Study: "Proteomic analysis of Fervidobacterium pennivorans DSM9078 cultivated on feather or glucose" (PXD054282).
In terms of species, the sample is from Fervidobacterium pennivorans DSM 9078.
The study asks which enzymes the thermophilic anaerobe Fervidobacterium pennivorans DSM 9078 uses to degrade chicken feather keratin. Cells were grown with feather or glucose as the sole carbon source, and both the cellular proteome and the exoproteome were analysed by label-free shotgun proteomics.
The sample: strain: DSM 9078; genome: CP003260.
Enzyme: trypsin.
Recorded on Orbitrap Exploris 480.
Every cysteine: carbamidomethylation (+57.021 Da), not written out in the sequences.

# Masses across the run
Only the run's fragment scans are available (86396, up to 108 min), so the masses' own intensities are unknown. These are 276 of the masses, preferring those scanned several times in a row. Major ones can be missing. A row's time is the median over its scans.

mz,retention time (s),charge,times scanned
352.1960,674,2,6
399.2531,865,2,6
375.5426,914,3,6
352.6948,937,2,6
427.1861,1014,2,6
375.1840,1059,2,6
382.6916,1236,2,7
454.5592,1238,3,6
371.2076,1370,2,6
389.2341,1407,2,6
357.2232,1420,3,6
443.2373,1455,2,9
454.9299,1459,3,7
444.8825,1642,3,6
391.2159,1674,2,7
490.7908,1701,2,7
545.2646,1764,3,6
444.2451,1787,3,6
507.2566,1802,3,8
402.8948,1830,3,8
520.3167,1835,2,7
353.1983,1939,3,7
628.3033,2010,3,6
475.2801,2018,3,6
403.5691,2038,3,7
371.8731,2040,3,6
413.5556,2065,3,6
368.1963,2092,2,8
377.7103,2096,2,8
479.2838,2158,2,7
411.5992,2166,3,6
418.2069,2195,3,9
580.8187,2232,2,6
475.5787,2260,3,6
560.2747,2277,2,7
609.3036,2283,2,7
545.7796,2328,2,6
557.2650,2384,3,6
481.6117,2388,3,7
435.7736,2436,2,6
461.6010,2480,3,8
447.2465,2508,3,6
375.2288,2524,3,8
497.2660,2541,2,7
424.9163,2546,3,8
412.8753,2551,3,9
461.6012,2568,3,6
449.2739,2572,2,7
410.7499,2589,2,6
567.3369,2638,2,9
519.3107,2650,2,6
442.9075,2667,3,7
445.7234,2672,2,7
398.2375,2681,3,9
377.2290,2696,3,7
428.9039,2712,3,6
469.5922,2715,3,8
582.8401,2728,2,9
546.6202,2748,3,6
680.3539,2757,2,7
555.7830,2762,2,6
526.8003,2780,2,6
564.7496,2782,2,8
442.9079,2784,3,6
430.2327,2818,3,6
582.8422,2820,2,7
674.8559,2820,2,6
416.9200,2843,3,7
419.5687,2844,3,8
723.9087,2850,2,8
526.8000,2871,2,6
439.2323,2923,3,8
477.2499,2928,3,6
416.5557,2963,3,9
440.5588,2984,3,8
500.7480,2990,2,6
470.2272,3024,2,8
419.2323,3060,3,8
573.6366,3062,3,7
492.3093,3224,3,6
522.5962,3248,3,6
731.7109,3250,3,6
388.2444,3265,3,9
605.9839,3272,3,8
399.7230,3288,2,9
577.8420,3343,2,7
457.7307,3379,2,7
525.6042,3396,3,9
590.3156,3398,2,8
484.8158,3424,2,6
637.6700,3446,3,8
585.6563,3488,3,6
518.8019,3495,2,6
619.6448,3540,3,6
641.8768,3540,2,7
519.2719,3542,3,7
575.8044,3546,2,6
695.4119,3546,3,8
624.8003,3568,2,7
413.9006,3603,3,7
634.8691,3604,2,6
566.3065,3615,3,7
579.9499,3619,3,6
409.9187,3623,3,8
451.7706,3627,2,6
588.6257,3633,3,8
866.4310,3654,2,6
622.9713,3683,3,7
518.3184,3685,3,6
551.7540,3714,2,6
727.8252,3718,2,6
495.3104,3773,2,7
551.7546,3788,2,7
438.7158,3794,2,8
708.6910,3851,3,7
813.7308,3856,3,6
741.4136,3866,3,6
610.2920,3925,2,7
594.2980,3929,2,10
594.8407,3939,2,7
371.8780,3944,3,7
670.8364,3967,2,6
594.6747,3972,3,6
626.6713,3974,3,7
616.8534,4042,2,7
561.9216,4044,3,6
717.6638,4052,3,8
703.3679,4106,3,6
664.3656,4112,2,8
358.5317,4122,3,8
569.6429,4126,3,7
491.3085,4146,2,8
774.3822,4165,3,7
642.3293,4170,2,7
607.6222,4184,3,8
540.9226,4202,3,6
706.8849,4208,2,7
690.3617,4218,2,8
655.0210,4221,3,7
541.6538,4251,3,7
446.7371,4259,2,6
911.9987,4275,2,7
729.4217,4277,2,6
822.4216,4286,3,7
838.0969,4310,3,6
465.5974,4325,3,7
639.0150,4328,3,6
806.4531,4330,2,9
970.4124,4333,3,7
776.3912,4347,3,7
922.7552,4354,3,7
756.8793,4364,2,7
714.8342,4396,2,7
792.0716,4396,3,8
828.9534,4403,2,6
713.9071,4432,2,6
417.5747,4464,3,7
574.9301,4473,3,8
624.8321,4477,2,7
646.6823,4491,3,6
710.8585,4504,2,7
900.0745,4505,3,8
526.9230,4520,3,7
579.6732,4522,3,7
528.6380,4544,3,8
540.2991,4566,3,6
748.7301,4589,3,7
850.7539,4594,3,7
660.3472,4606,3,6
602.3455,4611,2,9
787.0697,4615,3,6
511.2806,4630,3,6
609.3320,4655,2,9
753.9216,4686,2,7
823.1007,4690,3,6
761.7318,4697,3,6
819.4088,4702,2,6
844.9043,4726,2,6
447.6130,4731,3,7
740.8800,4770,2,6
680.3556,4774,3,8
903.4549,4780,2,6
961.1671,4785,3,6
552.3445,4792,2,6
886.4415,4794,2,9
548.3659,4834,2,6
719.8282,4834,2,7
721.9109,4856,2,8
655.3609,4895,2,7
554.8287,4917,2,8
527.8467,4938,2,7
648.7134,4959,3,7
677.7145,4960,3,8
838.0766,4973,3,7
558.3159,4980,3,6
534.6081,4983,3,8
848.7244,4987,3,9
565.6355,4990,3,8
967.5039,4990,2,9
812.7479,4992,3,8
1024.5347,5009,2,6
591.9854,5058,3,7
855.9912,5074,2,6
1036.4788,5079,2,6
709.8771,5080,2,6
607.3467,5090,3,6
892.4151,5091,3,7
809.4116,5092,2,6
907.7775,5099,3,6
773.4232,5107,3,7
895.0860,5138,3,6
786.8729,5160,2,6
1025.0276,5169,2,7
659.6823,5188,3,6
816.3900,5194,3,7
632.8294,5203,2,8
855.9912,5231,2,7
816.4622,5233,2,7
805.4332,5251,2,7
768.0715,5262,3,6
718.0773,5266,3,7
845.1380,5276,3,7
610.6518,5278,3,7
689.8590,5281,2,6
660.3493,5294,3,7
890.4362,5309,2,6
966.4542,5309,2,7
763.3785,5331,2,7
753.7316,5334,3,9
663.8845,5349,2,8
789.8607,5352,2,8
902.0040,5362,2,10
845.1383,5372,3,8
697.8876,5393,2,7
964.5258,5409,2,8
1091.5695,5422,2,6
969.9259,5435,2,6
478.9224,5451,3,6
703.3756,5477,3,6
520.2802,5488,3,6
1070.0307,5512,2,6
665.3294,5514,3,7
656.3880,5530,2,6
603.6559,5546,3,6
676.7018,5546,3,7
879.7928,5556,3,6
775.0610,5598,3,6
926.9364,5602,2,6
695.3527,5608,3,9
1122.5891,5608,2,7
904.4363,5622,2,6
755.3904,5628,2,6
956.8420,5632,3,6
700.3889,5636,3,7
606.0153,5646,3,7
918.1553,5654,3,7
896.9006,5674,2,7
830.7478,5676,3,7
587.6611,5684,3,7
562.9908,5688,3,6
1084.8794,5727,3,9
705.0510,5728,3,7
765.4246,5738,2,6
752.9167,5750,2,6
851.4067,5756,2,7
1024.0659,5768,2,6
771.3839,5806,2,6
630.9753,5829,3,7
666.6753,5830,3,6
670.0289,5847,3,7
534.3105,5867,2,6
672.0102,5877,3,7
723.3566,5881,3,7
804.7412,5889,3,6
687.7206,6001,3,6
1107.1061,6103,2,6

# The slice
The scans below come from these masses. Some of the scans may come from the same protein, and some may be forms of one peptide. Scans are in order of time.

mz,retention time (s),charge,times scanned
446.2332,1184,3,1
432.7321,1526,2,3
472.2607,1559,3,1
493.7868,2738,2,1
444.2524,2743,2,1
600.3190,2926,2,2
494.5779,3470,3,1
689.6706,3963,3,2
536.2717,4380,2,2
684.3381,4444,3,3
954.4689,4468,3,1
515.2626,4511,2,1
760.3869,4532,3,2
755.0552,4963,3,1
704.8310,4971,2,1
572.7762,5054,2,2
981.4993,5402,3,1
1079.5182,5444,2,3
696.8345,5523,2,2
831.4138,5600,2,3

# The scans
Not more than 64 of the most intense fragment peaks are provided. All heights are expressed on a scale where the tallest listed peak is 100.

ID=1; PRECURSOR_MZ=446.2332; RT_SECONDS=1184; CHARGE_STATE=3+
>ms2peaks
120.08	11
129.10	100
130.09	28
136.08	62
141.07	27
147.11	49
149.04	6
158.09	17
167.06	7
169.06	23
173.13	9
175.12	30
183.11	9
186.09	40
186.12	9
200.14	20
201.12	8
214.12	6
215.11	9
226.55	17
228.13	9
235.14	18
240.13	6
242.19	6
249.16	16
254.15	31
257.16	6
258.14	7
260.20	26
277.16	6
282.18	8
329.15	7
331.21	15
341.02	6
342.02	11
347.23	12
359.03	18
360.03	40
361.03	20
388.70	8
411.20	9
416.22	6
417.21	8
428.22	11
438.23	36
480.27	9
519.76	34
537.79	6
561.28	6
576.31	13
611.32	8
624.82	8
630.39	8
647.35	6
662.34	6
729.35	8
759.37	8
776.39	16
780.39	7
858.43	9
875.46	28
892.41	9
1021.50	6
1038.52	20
Peak annotations: 129.10 y_1-H2O; 130.09 y_1-NH3; 136.08 imm Y; 147.11 y_1; 158.09 a_2; 169.06 b_2-NH3; 186.09 b_2; 257.16 y_2-H2O; 258.14 y_2-NH3; 388.70 y_6^2; 438.23 y_7^2; 519.76 y_8^2; 576.31 y_9^2; 624.82 y_10-NH3^2; 647.35 y_5; 759.37 y_6-NH3; 776.39 y_6; 858.43 y_7-NH3; 875.46 y_7; 1021.50 y_8-NH3; 1038.52 y_8
Top hit: ANIYVERESQK [99%]

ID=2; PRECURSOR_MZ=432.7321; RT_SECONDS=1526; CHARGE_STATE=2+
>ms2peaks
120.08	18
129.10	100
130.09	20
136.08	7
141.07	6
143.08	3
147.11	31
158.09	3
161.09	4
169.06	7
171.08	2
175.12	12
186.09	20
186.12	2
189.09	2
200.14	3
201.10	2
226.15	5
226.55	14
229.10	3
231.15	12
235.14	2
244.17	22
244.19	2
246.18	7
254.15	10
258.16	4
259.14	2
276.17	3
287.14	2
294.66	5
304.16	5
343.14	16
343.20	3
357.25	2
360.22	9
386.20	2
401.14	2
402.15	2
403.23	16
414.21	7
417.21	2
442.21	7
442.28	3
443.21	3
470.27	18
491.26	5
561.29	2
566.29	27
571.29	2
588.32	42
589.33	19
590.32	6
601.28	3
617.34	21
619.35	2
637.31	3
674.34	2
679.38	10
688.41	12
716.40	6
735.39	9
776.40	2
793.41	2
Relative to scan 1, this peptide measures about 472.23 Da lighter. The peaks in common include that scan's b_2. Moved by the same mass: that scan's y_5 to 175.12 (y_1 here), y_6 to 304.16 (y_2 here), y_7 to 403.23 (y_3 here), y_8 to 566.29 (y_4 here).
Peak annotations: 136.08 imm Y; 158.09 a_2; 169.06 b_2-NH3; 175.12 y_1; 186.09 b_2; 287.14 y_2-NH3; 304.16 y_2; 386.20 y_3-NH3; 403.23 y_3; 566.29 y_4; 679.38 y_5; 776.40 y_6-NH3; 793.41 y_6
Top hit: ANIYVER [99%]
Apparently also in the isolation window: KFPMNVK, charge 2, m/z 432.24; its peaks: 147.11 y_1; 246.18 y_2; 276.17 b_2; 360.22 y_3; 491.26 y_4; 588.32 y_5; 735.39 y_6

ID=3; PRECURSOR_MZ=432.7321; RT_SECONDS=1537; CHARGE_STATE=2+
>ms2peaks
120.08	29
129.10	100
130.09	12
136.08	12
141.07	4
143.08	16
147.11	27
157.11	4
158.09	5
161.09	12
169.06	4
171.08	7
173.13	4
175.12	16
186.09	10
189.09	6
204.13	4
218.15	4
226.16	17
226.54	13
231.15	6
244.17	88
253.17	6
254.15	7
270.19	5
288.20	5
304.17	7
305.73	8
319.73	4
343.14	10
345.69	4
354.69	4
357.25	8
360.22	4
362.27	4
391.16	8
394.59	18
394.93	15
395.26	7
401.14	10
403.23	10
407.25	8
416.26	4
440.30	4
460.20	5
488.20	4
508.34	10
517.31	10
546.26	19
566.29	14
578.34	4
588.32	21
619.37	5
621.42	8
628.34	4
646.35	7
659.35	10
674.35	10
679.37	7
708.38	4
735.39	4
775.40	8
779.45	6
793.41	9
Same precursor as scan 2 and at about the same time. Recurring here: scan 2's b_2, y_1, y_3, y_4, y_5 and y_6.
Peak annotations: 136.08 imm Y; 157.11 y_1-H2O; 158.09 a_2; 169.06 b_2-NH3; 175.12 y_1; 186.09 b_2; 403.23 y_3; 566.29 y_4; 679.37 y_5; 775.40 y_6-H2O; 793.41 y_6
Top hit: ANIYVER [90%]

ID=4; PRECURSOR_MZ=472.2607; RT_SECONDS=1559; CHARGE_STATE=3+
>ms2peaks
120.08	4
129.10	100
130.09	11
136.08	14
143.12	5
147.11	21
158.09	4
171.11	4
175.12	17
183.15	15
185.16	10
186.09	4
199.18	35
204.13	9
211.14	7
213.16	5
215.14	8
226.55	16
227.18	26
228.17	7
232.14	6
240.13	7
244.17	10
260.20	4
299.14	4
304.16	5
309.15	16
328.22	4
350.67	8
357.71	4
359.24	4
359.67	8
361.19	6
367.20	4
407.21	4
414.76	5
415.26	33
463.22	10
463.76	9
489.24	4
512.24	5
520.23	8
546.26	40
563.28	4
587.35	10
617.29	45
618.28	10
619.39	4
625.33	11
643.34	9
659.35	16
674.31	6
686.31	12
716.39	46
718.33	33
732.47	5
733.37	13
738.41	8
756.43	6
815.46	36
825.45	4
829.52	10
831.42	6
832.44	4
Peak annotations: 158.09 y_1-NH3; 175.12 y_1; 232.14 y_2; 361.19 y_3; 463.76 b_9^2; 489.24 y_4; 512.24 b_5-H2O; 546.26 y_5; 625.33 b_6-H2O; 643.34 b_6; 659.35 y_6; 738.41 b_7-H2O; 756.43 b_7
Top hit: ESQKGIIIGQEGR [99%]

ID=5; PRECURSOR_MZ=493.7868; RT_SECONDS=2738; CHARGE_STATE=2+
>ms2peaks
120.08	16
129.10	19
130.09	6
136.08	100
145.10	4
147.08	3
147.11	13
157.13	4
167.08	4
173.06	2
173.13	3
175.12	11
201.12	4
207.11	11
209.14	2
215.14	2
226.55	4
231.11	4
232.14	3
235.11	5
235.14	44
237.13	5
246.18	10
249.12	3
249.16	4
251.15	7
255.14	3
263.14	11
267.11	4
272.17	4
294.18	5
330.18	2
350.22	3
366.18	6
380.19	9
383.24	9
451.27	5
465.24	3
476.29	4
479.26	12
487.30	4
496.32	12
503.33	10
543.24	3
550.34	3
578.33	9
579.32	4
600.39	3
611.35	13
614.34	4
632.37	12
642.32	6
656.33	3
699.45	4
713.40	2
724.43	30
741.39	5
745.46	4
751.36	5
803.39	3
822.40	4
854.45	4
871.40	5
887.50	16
Peak annotations: 129.10 y_1-H2O; 130.09 y_1-NH3; 136.08 imm Y; 147.11 y_1; 209.14 int. HV-CO; 235.14 a_2; 237.13 int. HV; 246.18 y_2; 251.15 int. LH; 263.14 b_2; 350.22 int. LHV; 366.18 int. DLH; 383.24 y_3; 465.24 int. DLHV; 479.26 int. LDLH; 496.32 y_4; 611.35 y_5; 713.40 a_6; 724.43 y_6; 741.39 b_6; 887.50 y_7
Top hit: VYLDLHVK [99%]

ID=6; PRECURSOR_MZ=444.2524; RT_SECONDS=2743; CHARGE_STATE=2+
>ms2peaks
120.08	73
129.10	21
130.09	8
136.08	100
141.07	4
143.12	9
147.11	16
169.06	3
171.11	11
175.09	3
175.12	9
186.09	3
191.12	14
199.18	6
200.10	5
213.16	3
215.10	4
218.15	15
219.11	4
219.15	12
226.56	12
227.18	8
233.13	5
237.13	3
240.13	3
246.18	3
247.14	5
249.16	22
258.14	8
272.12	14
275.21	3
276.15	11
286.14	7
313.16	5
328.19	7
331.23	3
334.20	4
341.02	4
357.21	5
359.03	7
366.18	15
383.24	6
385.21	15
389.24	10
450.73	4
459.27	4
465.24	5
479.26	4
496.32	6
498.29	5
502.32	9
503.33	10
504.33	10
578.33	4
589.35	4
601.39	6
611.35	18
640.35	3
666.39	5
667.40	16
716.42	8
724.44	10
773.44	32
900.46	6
Compared with scan 5, the neutral mass is about 99.07 Da lighter. Recurring here: scan 5's y_1, y_2, y_3, y_4, y_5 and y_6.
Peak annotations: 129.10 y_1-H2O; 130.09 y_1-NH3; 136.08 imm Y; 147.11 y_1; 246.18 y_2; 249.16 a_2; 366.18 int. DLH; 383.24 y_3; 465.24 int. DLHV; 479.26 int. LDLH; 496.32 y_4; 611.35 y_5; 724.44 y_6
Top hit: YLDLHVK [95%]

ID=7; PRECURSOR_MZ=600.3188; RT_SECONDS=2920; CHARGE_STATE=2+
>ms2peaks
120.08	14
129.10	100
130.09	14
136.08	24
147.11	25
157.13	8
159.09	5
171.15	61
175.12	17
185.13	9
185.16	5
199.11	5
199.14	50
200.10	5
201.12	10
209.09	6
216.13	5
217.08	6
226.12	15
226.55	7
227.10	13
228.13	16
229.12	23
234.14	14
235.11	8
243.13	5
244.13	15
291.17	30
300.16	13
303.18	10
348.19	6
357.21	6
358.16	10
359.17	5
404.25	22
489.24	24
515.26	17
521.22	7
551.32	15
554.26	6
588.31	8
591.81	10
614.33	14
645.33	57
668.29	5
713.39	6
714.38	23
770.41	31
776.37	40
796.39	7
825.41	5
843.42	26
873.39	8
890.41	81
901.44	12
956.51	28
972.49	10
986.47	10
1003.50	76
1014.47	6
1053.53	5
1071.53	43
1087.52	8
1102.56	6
Peak annotations: 120.08 imm F; 129.10 y_1-H2O; 130.09 y_1-NH3; 136.08 imm Y; 147.11 y_1; 216.13 a_2; 226.12 b_2-H2O; 227.10 b_2-NH3; 234.14 y_2; 244.13 b_2; 291.17 y_3; 357.21 b_3; 358.16 int. DIE; 404.25 y_4; 521.22 int. DIEY; 551.32 y_5; 591.81 precursor-NH3^2; 714.38 y_6; 796.39 b_6; 825.41 y_7-H2O; 843.42 y_7; 956.51 y_8; 1053.53 b_9; 1071.53 y_9
Top hit: KDIEYFLGSK [99%]

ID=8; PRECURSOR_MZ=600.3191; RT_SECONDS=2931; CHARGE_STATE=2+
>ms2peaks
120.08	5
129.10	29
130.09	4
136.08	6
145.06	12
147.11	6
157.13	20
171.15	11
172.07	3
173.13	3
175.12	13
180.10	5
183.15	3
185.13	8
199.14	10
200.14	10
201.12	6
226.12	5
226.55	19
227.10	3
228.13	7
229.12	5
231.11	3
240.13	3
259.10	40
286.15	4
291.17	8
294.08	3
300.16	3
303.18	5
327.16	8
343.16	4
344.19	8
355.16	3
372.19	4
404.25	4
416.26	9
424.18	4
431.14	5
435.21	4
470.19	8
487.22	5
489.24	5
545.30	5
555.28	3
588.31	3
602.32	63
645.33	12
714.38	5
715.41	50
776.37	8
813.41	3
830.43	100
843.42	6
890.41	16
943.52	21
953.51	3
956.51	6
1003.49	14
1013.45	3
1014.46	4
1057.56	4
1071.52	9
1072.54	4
The same precursor as scan 7 and at about the same time. The peaks in common include that scan's y_1, y_3, y_4, y_6, y_7 and y_8.
Peak annotations: 120.08 imm F; 129.10 y_1-H2O; 130.09 y_1-NH3; 136.08 imm Y; 147.11 y_1; 226.12 b_2-H2O; 227.10 b_2-NH3; 291.17 y_3; 404.25 y_4; 714.38 y_6; 843.42 y_7; 956.51 y_8
Top hit: KDIEYFLGSK [90%]

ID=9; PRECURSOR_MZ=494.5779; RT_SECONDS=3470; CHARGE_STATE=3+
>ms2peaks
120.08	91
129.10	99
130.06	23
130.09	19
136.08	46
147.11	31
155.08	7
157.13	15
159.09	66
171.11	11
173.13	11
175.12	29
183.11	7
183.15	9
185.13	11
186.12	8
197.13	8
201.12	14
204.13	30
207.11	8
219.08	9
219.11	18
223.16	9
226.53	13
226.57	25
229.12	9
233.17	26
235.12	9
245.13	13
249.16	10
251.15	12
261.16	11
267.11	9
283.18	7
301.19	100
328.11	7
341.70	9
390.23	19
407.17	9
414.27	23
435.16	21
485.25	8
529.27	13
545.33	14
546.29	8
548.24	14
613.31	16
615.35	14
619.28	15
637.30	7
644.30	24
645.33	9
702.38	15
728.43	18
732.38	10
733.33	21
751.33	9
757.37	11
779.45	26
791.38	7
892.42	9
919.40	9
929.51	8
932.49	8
Peak annotations: 129.10 y_1-H2O; 130.09 y_1-NH3; 147.11 y_1; 159.09 imm W; 186.12 y_2-H2O; 204.13 y_2; 283.18 y_3-H2O; 301.19 y_3; 414.27 y_4; 435.16 b_4-H2O; 485.25 int. LANW; 548.24 b_5-H2O; 619.28 b_6-H2O; 637.30 b_6; 733.33 b_7-H2O; 751.33 b_7; 919.40 b_8-H2O
Top hit: EEGHLANWMIPGK [99%]

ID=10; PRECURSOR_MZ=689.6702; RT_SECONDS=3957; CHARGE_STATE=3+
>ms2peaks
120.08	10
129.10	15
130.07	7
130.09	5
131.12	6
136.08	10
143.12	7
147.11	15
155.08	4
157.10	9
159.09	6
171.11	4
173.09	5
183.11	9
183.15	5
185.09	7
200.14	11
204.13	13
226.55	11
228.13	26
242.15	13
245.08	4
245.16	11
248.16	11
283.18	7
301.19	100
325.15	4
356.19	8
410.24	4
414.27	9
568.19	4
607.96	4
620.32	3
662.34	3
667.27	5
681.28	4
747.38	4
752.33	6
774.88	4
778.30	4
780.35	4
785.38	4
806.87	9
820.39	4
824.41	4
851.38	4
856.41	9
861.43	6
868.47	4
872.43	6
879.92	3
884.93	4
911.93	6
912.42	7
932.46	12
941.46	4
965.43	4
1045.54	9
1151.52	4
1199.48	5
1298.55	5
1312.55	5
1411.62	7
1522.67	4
Against scan 9, this peptide measures about 585.28 Da heavier. Recurring here: scan 9's y_1, y_2, y_3 and y_4.
Peak annotations: 129.10 y_1-H2O; 130.09 y_1-NH3; 143.12 int. GL-CO; 147.11 y_1; 155.08 int. PG; 159.09 imm W; 171.11 int. GL; 200.14 a_3; 204.13 y_2; 228.13 b_3; 242.15 int. LQ; 245.08 int. DE; 283.18 y_3-H2O; 301.19 y_3; 356.19 b_4; 414.27 y_4; 620.32 y_11^2; 747.38 y_6; 774.88 y_14-CH4SO^2; 806.87 y_14^2; 824.41 y_15-CH4SO^2; 856.41 y_15^2; 861.43 y_7; 868.47 y_8-CH4SO; 911.93 y_16-NH3^2; 912.42 y_16-NH3^2+i; 932.46 y_8; 1045.54 y_9
Top hit: GGLQVDEEGHLANWM[+15.9949]IPGK [70%]; GGLQVDEEGHLANW[+15.9949]MIPGK [25%]
Positional isomers that this scan does not fully resolve.

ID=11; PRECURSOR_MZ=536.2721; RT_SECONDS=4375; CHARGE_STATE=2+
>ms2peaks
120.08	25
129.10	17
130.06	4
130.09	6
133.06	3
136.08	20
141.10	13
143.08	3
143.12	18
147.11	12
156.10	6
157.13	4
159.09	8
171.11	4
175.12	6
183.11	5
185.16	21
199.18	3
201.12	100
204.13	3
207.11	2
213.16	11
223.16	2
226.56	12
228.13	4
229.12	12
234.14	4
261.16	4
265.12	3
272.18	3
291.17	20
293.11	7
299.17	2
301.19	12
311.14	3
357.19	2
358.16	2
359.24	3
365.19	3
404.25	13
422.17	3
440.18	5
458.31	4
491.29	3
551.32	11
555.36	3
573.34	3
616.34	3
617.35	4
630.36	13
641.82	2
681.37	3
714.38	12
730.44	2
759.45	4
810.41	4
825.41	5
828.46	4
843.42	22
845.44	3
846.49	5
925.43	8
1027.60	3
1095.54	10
Against scan 7, this peptide measures about 128.09 Da lighter. Recurring here: that scan's y_1, y_2, y_3, y_4, y_5, y_6 and y_7. Moved by the same mass: that scan's b_3 to 229.12 (b_2 here), b_9 to 925.43 (b_8 here).
Peak annotations: 120.08 imm F; 129.10 y_1-H2O; 130.09 y_1-NH3; 136.08 imm Y; 143.12 int. LG-CO; 147.11 y_1; 171.11 int. LG; 201.12 a_2; 229.12 b_2; 234.14 y_2; 261.16 int. FL; 265.12 int. EY-CO; 291.17 y_3; 293.11 int. EY; 311.14 int. YF; 358.16 b_3; 404.25 y_4; 422.17 int. EYF-H2O; 440.18 int. EYF; 551.32 y_5; 714.38 y_6; 825.41 y_7-H2O; 843.42 y_7; 925.43 b_8
Top hit: DIEYFLGSK [99%]

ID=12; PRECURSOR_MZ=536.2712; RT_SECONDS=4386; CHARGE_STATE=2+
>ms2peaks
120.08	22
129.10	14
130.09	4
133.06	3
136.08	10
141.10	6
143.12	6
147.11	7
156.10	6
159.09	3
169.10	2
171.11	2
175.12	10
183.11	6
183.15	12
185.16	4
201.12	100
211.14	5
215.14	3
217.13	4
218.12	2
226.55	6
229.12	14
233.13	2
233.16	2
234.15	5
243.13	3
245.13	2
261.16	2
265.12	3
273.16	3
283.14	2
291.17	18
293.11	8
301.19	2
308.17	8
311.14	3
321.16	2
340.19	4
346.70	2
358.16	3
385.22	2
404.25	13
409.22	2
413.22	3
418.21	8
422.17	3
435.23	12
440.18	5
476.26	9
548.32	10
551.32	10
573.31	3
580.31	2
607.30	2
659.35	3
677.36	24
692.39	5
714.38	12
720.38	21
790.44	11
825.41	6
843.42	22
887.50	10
Same precursor as scan 11 and at about the same time. The peaks in common include that scan's b_3, y_1, y_2, y_3, y_4, y_5, y_6 and y_7.
Peak annotations: 120.08 imm F; 129.10 y_1-H2O; 130.09 y_1-NH3; 136.08 imm Y; 147.11 y_1; 201.12 a_2; 215.14 int. IE-CO; 229.12 b_2; 233.16 int. FL-CO; 234.15 y_2; 243.13 int. IE; 261.16 int. FL; 265.12 int. EY-CO; 273.16 y_3-H2O; 283.14 int. YF-CO; 291.17 y_3; 293.11 int. EY; 311.14 int. YF; 358.16 b_3; 404.25 y_4; 422.17 int. EYF-H2O; 440.18 int. EYF; 551.32 y_5; 714.38 y_6; 825.41 y_7-H2O; 843.42 y_7
Top hit: DIEYFLGSK [99%]
Apparently also in the isolation window: IGHPAPFPIELPYR, charge 3, m/z 536.30; its peaks: 171.11 b_2; 175.12 y_1; 308.17 b_3; 435.23 y_3; 476.26 b_5; 548.32 y_4; 573.31 b_6; 677.36 y_5; 720.38 b_7; 790.44 y_6; 887.50 y_7

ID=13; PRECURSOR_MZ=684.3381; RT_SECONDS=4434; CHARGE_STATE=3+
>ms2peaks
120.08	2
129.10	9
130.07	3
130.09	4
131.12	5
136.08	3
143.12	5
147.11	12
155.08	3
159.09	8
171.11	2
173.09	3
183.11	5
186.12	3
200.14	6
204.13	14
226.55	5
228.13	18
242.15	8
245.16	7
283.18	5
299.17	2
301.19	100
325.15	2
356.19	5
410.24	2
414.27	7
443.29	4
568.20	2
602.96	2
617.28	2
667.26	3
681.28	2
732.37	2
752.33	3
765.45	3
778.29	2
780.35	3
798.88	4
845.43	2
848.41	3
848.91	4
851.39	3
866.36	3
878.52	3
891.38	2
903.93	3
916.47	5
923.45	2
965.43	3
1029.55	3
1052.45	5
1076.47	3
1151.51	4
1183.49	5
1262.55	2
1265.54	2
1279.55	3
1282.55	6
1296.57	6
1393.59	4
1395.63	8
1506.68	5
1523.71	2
Relative to scan 9, this peptide measures about 569.28 Da heavier. Recurring here: that scan's y_1, y_2, y_3 and y_4.
Peak annotations: 129.10 y_1-H2O; 130.09 y_1-NH3; 143.12 int. GL-CO; 147.11 y_1; 155.08 int. PG; 159.09 imm W; 171.11 int. GL; 186.12 y_2-H2O; 200.14 a_3; 204.13 y_2; 228.13 b_3; 242.15 int. LQ; 283.18 y_3-H2O; 299.17 int. GLQ; 301.19 y_3; 356.19 b_4; 414.27 y_4; 798.88 y_14^2; 845.43 y_7; 848.41 y_15^2; 848.91 y_15^2+i; 903.93 y_16-NH3^2; 916.47 y_8; 1029.55 y_9
Top hit: GGLQVDEEGHLANWMIPGK [99%]

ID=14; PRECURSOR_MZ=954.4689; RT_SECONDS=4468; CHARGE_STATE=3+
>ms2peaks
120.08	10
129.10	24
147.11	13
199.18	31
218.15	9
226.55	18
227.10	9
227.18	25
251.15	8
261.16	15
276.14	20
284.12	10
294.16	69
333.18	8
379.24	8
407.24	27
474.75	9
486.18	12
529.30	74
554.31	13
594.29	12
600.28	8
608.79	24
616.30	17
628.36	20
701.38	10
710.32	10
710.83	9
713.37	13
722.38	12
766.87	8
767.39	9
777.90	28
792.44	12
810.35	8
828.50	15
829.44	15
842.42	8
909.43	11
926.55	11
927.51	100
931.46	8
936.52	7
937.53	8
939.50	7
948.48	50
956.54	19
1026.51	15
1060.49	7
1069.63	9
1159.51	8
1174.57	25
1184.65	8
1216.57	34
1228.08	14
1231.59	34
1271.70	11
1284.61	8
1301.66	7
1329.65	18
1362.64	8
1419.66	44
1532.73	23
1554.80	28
Peak annotations: 120.08 imm F; 129.10 a_2; 147.11 y_1; 199.18 int. II-CO; 227.10 int. PE; 227.18 int. II; 251.15 int. HI; 261.16 y_2; 276.14 b_3-H2O; 284.12 int. GPE; 294.16 b_3; 379.24 a_4; 407.24 b_4; 474.75 y_8^2; 554.31 b_5; 594.29 y_5; 600.28 b_11-NH3^2; 608.79 b_11^2; 616.30 y_11^2; 701.38 b_6; 710.32 y_13^2; 713.37 b_13-NH3^2; 722.38 y_6; 766.87 y_14^2; 829.44 b_7; 931.46 y_8-NH3; 948.48 y_8; 1060.49 y_9-NH3; 1174.57 y_10; 1216.57 b_11; 1228.08 y_22^2; 1231.59 y_11; 1284.61 y_23^2; 1301.66 a_12; 1329.65 b_12; 1362.64 y_12; 1419.66 y_13; 1532.73 y_14
Top hit: GVHIFFQSENGIIGMGPEPEKGFENK [99%]

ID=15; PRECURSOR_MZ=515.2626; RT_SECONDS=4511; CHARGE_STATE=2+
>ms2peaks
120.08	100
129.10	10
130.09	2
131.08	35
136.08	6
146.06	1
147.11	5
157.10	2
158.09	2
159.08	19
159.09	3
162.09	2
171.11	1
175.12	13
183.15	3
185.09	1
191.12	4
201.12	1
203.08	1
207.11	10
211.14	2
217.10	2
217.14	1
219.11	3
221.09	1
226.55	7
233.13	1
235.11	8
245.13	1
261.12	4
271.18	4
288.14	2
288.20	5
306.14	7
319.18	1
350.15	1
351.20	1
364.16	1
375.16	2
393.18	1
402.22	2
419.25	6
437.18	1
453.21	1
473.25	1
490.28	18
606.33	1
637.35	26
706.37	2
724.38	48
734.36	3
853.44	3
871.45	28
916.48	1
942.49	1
Peak annotations: 120.08 imm F; 131.08 a_2; 158.09 y_1-NH3; 159.08 b_2; 175.12 y_1; 191.12 int. AF-CO; 203.08 int. AM; 207.11 int. FS-CO; 217.10 int. FS-H2O; 217.14 int. MI-CO; 219.11 int. AF; 235.11 int. FS; 245.13 int. MI; 271.18 y_2-NH3; 288.14 b_3-H2O; 288.20 y_2; 306.14 b_3; 319.18 y_5^2; 350.15 int. FAM; 393.18 b_4; 402.22 y_3-NH3; 419.25 y_3; 437.18 int. SFAM; 453.21 int. AFSF; 473.25 y_4-NH3; 490.28 y_4; 637.35 y_5; 706.37 y_6-H2O; 724.38 y_6; 853.44 y_7-H2O; 871.45 y_7; 942.49 y_8
Top hit: SAFSFAMIR [99%]

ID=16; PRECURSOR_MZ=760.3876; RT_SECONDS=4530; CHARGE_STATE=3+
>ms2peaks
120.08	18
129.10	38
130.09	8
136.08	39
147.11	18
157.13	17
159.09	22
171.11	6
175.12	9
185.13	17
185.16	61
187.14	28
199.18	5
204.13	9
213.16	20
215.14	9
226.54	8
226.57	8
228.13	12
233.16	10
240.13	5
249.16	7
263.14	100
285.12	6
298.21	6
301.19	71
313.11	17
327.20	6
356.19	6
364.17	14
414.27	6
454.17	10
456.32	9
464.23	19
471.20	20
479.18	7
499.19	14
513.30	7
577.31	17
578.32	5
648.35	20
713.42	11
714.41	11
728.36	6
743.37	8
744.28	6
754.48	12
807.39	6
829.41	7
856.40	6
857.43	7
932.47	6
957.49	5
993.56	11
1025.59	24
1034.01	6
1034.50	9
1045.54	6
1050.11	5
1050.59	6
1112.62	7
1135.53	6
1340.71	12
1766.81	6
Against scan 13, the neutral mass is about 228.15 Da heavier. Recurring here: that scan's y_1, y_2, y_3 and y_4.
Peak annotations: 129.10 y_1-H2O; 130.09 y_1-NH3; 147.11 y_1; 159.09 imm W; 185.16 a_2; 204.13 y_2; 213.16 b_2; 228.13 int. LGG; 301.19 y_3; 327.20 b_4; 356.19 int. GGLQ; 414.27 y_4; 856.40 y_15^2; 932.47 y_8; 1034.01 y_19^2; 1045.54 y_9
Top hit: VLGGLQVDEEGHLANWM[+15.9949]IPGK [75%]; VLGGLQVDEEGHLANW[+15.9949]MIPGK [15%]
Positional isomers that this scan does not fully resolve.

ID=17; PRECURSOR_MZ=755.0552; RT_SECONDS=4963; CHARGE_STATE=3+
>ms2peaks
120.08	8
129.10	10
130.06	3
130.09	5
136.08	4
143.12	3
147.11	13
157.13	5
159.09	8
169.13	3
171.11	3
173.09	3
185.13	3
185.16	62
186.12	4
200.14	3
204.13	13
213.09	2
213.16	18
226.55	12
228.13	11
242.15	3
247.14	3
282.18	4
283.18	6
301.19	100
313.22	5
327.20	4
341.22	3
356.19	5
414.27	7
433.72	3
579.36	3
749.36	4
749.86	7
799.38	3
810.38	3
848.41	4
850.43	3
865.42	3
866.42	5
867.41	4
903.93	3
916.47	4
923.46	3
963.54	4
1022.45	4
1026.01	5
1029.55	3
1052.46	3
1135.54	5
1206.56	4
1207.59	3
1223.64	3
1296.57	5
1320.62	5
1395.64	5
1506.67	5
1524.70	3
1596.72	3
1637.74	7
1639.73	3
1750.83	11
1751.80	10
Against scan 13, the neutral mass is about 212.15 Da heavier. Recurring here: scan 13's y_1, y_2, y_3, y_4, y_8, y_9 and y_15^2.
Peak annotations: 129.10 y_1-H2O; 130.09 y_1-NH3; 143.12 int. LG-CO; 147.11 y_1; 157.13 int. LA-CO; 159.09 imm W; 171.11 int. LG; 185.13 int. LA; 185.16 a_2; 186.12 y_2-H2O; 200.14 int. QV-CO; 204.13 y_2; 213.16 b_2; 228.13 int. QV; 242.15 int. LQ; 283.18 y_3-H2O; 301.19 y_3; 327.20 b_4; 341.22 int. LQV; 356.19 int. GGLQ; 414.27 y_4; 848.41 y_15^2; 903.93 y_16-NH3^2; 916.47 y_8; 1026.01 y_19^2; 1029.55 y_9; 1223.64 y_11
Top hit: VLGGLQVDEEGHLANWMIPGK [99%]

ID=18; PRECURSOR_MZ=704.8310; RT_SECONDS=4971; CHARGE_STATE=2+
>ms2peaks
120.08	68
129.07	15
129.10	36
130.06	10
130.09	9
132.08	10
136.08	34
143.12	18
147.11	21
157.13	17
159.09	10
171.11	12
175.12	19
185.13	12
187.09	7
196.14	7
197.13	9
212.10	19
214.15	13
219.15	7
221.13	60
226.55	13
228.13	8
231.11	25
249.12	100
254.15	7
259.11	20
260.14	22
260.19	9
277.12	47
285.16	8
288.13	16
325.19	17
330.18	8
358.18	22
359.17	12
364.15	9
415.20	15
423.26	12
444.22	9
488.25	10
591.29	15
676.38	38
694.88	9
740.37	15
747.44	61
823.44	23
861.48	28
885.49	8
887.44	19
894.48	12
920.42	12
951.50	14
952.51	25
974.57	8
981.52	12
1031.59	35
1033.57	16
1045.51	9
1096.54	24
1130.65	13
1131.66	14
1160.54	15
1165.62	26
Peak annotations: 120.08 imm F; 175.12 y_1; 221.13 a_2; 231.11 b_2-H2O; 249.12 b_2; 364.15 b_3; 444.22 y_7^2; 676.38 y_6-CH4SO; 740.37 y_6; 823.44 y_7-CH4SO; 887.44 y_7; 894.48 y_8-CH4SO; 981.52 y_9-CH4SO; 1045.51 y_9; 1096.54 y_10-CH4SO; 1160.54 y_10
Top hit: TFDSAFSFAM[+15.9949]IR [60%]

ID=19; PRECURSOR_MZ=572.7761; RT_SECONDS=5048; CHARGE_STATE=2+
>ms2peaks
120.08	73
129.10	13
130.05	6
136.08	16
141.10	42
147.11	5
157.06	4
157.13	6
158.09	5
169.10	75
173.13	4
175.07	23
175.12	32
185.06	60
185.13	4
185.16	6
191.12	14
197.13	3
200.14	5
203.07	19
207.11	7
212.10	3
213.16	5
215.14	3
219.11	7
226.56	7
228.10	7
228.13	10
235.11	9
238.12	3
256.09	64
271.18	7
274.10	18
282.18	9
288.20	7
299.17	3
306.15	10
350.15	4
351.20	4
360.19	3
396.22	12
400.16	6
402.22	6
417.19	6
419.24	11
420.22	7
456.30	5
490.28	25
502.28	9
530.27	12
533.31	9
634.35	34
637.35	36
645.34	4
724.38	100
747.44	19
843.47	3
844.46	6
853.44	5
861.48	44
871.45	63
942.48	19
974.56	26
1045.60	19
Compared with scan 15, the neutral mass is about 115.03 Da heavier. Shared peaks include scan 15's y_1, y_2, y_3, y_4, y_5, y_6, y_7 and y_8. Moved by the same mass: that scan's b_2 to 274.10 (b_3 here).
Peak annotations: 120.08 imm F; 158.09 y_1-NH3; 175.07 a_2; 175.12 y_1; 185.06 b_2-H2O; 191.12 int. AF-CO; 203.07 b_2; 207.11 int. FS-CO; 219.11 int. AF; 235.11 int. FS; 256.09 b_3-H2O; 271.18 y_2-NH3; 274.10 b_3; 288.20 y_2; 306.15 int. SAF; 402.22 y_3-NH3; 419.24 y_3; 490.28 y_4; 637.35 y_5; 724.38 y_6; 853.44 y_7-H2O; 871.45 y_7; 942.48 y_8
Top hit: DSAFSFAMIR [99%]

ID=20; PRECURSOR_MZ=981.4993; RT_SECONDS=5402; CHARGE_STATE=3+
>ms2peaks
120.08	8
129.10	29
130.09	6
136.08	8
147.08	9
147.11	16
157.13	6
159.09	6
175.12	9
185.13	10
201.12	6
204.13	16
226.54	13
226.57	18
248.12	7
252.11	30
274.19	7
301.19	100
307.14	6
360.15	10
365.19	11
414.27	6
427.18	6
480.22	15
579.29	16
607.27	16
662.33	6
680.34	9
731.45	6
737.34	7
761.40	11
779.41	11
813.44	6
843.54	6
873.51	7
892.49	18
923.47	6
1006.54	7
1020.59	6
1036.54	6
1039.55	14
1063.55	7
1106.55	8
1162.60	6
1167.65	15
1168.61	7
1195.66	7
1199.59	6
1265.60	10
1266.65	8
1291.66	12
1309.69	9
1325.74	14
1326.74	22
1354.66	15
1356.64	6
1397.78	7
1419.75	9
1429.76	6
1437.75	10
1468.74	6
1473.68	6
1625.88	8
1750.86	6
Compared with scan 17, the neutral mass is about 679.33 Da heavier. Recurring here: scan 17's y_1, y_2, y_3 and y_4. Moved by the same mass: scan 17's b_2 to 892.49 (b_9 here).
Peak annotations: 129.10 y_1-H2O; 130.09 y_1-NH3; 147.11 y_1; 157.13 int. LA-CO; 159.09 imm W; 185.13 int. LA; 201.12 int. VT; 204.13 y_2; 252.11 b_3; 301.19 y_3; 365.19 b_4; 414.27 y_4; 480.22 b_5; 579.29 b_6; 662.33 b_7-H2O; 680.34 b_7; 761.40 b_8-H2O; 779.41 b_8; 892.49 b_9; 1106.55 b_22^2; 1199.59 b_23^2
Top hit: GGHLDVTVLGGLQVDEEGHLANWMIPGK [99%]

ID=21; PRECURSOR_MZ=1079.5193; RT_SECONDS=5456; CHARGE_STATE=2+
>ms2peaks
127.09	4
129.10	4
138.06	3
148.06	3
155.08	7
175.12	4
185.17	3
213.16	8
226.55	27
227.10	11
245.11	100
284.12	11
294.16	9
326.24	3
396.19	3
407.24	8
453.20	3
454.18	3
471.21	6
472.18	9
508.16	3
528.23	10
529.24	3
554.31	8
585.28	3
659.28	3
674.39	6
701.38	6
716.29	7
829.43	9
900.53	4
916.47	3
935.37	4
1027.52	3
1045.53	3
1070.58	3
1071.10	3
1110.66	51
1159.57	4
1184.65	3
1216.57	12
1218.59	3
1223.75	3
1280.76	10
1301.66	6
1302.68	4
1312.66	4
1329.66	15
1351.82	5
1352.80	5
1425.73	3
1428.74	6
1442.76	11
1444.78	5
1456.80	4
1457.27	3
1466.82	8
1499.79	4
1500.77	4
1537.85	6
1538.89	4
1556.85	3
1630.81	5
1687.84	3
Relative to scan 14, this peptide measures about 703.36 Da lighter. Shared peaks include scan 14's b_3, b_4, b_5, b_6, b_7, b_11 and b_12. Moved by the same mass: that scan's y_8 to 245.11 (y_2 here), y_10 to 471.21 (y_4 here), y_11 to 528.23 (y_5 here), y_12 to 659.28 (y_6 here), y_13 to 716.29 (y_7 here).
Peak annotations: 127.09 int. GP-CO; 129.10 a_2; 148.06 y_1; 155.08 int. GP; 227.10 y_2-H2O; 245.11 y_2; 284.12 int. GPE; 294.16 b_3; 407.24 b_4; 453.20 y_4-H2O; 471.21 y_4; 528.23 y_5; 554.31 b_5; 659.28 y_6; 701.38 b_6; 716.29 y_7; 829.43 b_7; 916.47 b_8; 1027.52 b_9-H2O; 1045.53 b_9; 1159.57 b_10; 1216.57 b_11; 1301.66 a_12; 1312.66 b_12-NH3; 1329.66 b_12; 1425.73 b_13-NH3; 1442.76 b_13; 1499.79 b_14; 1630.81 b_15; 1687.84 b_16
Top hit: GVHIFFQSENGIIGMGPEPE [99%]

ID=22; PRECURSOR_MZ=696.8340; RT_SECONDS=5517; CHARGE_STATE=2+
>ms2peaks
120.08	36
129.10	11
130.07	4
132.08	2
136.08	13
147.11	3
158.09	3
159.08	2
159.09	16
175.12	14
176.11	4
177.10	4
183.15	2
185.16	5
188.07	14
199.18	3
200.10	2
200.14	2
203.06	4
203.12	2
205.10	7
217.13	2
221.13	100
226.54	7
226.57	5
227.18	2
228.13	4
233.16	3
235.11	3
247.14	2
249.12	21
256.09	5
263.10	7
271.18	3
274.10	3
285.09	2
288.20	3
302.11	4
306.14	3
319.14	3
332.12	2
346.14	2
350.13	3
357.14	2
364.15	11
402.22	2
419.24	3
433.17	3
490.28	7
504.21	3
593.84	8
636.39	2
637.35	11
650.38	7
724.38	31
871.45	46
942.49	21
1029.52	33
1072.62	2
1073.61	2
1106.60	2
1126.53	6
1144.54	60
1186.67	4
Against scan 19, the neutral mass is about 248.12 Da heavier. Recurring here: scan 19's y_1, y_2, y_3, y_4, y_5, y_6, y_7 and y_8.
Peak annotations: 120.08 imm F; 158.09 y_1-NH3; 159.08 int. SA; 175.12 y_1; 203.06 int. DS; 221.13 a_2; 235.11 int. FS; 249.12 b_2; 256.09 int. DSA-H2O; 263.10 int. FD; 271.18 y_2-NH3; 274.10 int. DSA; 288.20 y_2; 306.14 int. SAF; 332.12 int. FDS-H2O; 346.14 b_3-H2O; 350.13 int. FDS; 364.15 b_3; 402.22 y_3-NH3; 419.24 y_3; 433.17 b_4-H2O; 490.28 y_4; 504.21 b_5-H2O; 637.35 y_5; 724.38 y_6; 871.45 y_7; 942.49 y_8; 1029.52 y_9; 1126.53 y_10-H2O; 1144.54 y_10
Top hit: TFDSAFSFAMIR [99%]

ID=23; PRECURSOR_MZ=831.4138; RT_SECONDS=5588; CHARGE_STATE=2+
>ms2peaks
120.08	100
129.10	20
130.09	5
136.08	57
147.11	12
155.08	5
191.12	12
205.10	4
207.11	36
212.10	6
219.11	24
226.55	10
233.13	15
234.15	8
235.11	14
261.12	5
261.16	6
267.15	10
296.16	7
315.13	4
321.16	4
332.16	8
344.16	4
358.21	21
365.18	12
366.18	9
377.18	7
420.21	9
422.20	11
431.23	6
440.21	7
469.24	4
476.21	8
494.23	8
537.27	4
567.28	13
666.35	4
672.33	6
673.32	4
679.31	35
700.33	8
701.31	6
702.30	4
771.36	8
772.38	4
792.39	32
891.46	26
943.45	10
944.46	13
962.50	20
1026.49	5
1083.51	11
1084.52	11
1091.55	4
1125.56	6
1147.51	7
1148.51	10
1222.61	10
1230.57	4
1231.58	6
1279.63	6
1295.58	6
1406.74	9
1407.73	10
Peak annotations: 120.08 imm F; 129.10 y_1-H2O; 130.09 y_1-NH3; 147.11 y_1; 261.16 y_2; 431.23 b_4; 537.27 y_4; 1125.56 b_11
Top hit: IIGM[+15.9949]GPEPEKGFENK [50%]

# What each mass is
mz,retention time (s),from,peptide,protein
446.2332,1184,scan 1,ANIYVERESQK,era
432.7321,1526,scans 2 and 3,ANIYVER,era
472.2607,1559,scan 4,ESQKGIIIGQEGR,era
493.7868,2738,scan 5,VYLDLHVK,era
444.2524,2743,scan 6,YLDLHVK,era
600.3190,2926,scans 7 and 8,KDIEYFLGSK,era
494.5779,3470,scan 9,EEGHLANWMIPGK,"3-oxoacid CoA-transferase, B subunit (H9UAY2)"
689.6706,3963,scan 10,GGLQVDEEGHLANWM[+15.9949]IPGK (site uncertain),"3-oxoacid CoA-transferase, B subunit (H9UAY2)"
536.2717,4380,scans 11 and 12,DIEYFLGSK,era
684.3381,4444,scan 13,GGLQVDEEGHLANWMIPGK,"3-oxoacid CoA-transferase, B subunit (H9UAY2)"
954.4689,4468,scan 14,GVHIFFQSENGIIGMGPEPEKGFENK,"3-oxoacid CoA-transferase, B subunit (H9UAY2)"
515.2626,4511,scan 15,SAFSFAMIR,"3-oxoacid CoA-transferase, B subunit (H9UAY2)"
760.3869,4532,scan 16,VLGGLQVDEEGHLANWM[+15.9949]IPGK (site uncertain),"3-oxoacid CoA-transferase, B subunit (H9UAY2)"
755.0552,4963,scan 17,VLGGLQVDEEGHLANWMIPGK,"3-oxoacid CoA-transferase, B subunit (H9UAY2)"
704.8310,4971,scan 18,TFDSAFSFAM[+15.9949]IR (uncertain),"3-oxoacid CoA-transferase, B subunit (H9UAY2), if the peptide is right"
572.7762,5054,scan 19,DSAFSFAMIR,"3-oxoacid CoA-transferase, B subunit (H9UAY2)"
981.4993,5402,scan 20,GGHLDVTVLGGLQVDEEGHLANWMIPGK,"3-oxoacid CoA-transferase, B subunit (H9UAY2)"
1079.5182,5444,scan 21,GVHIFFQSENGIIGMGPEPE,"3-oxoacid CoA-transferase, B subunit (H9UAY2)"
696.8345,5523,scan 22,TFDSAFSFAMIR,"3-oxoacid CoA-transferase, B subunit (H9UAY2)"
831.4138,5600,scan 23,IIGM[+15.9949]GPEPEKGFENK (only a guess),"3-oxoacid CoA-transferase, B subunit (H9UAY2), if the peptide is right"

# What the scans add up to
- Scans 1, 2, 3, 4, 5, 6, 7, 8, 11 and 12: 7 peptides of GTPase Era (era, H9UA40). These scans cover residues 228-247 and 258-275 of its 298 residues.
- Scans 9, 10, 13, 14, 15, 16, 17, 19, 20, 21 and 22: 9 peptides of 3-oxoacid CoA-transferase, B subunit (Ferpe_0537, H9UAY2). These scans cover residues 40-65 and 83-122 of its 216 residues. Scans 18 and 23 may belong here too.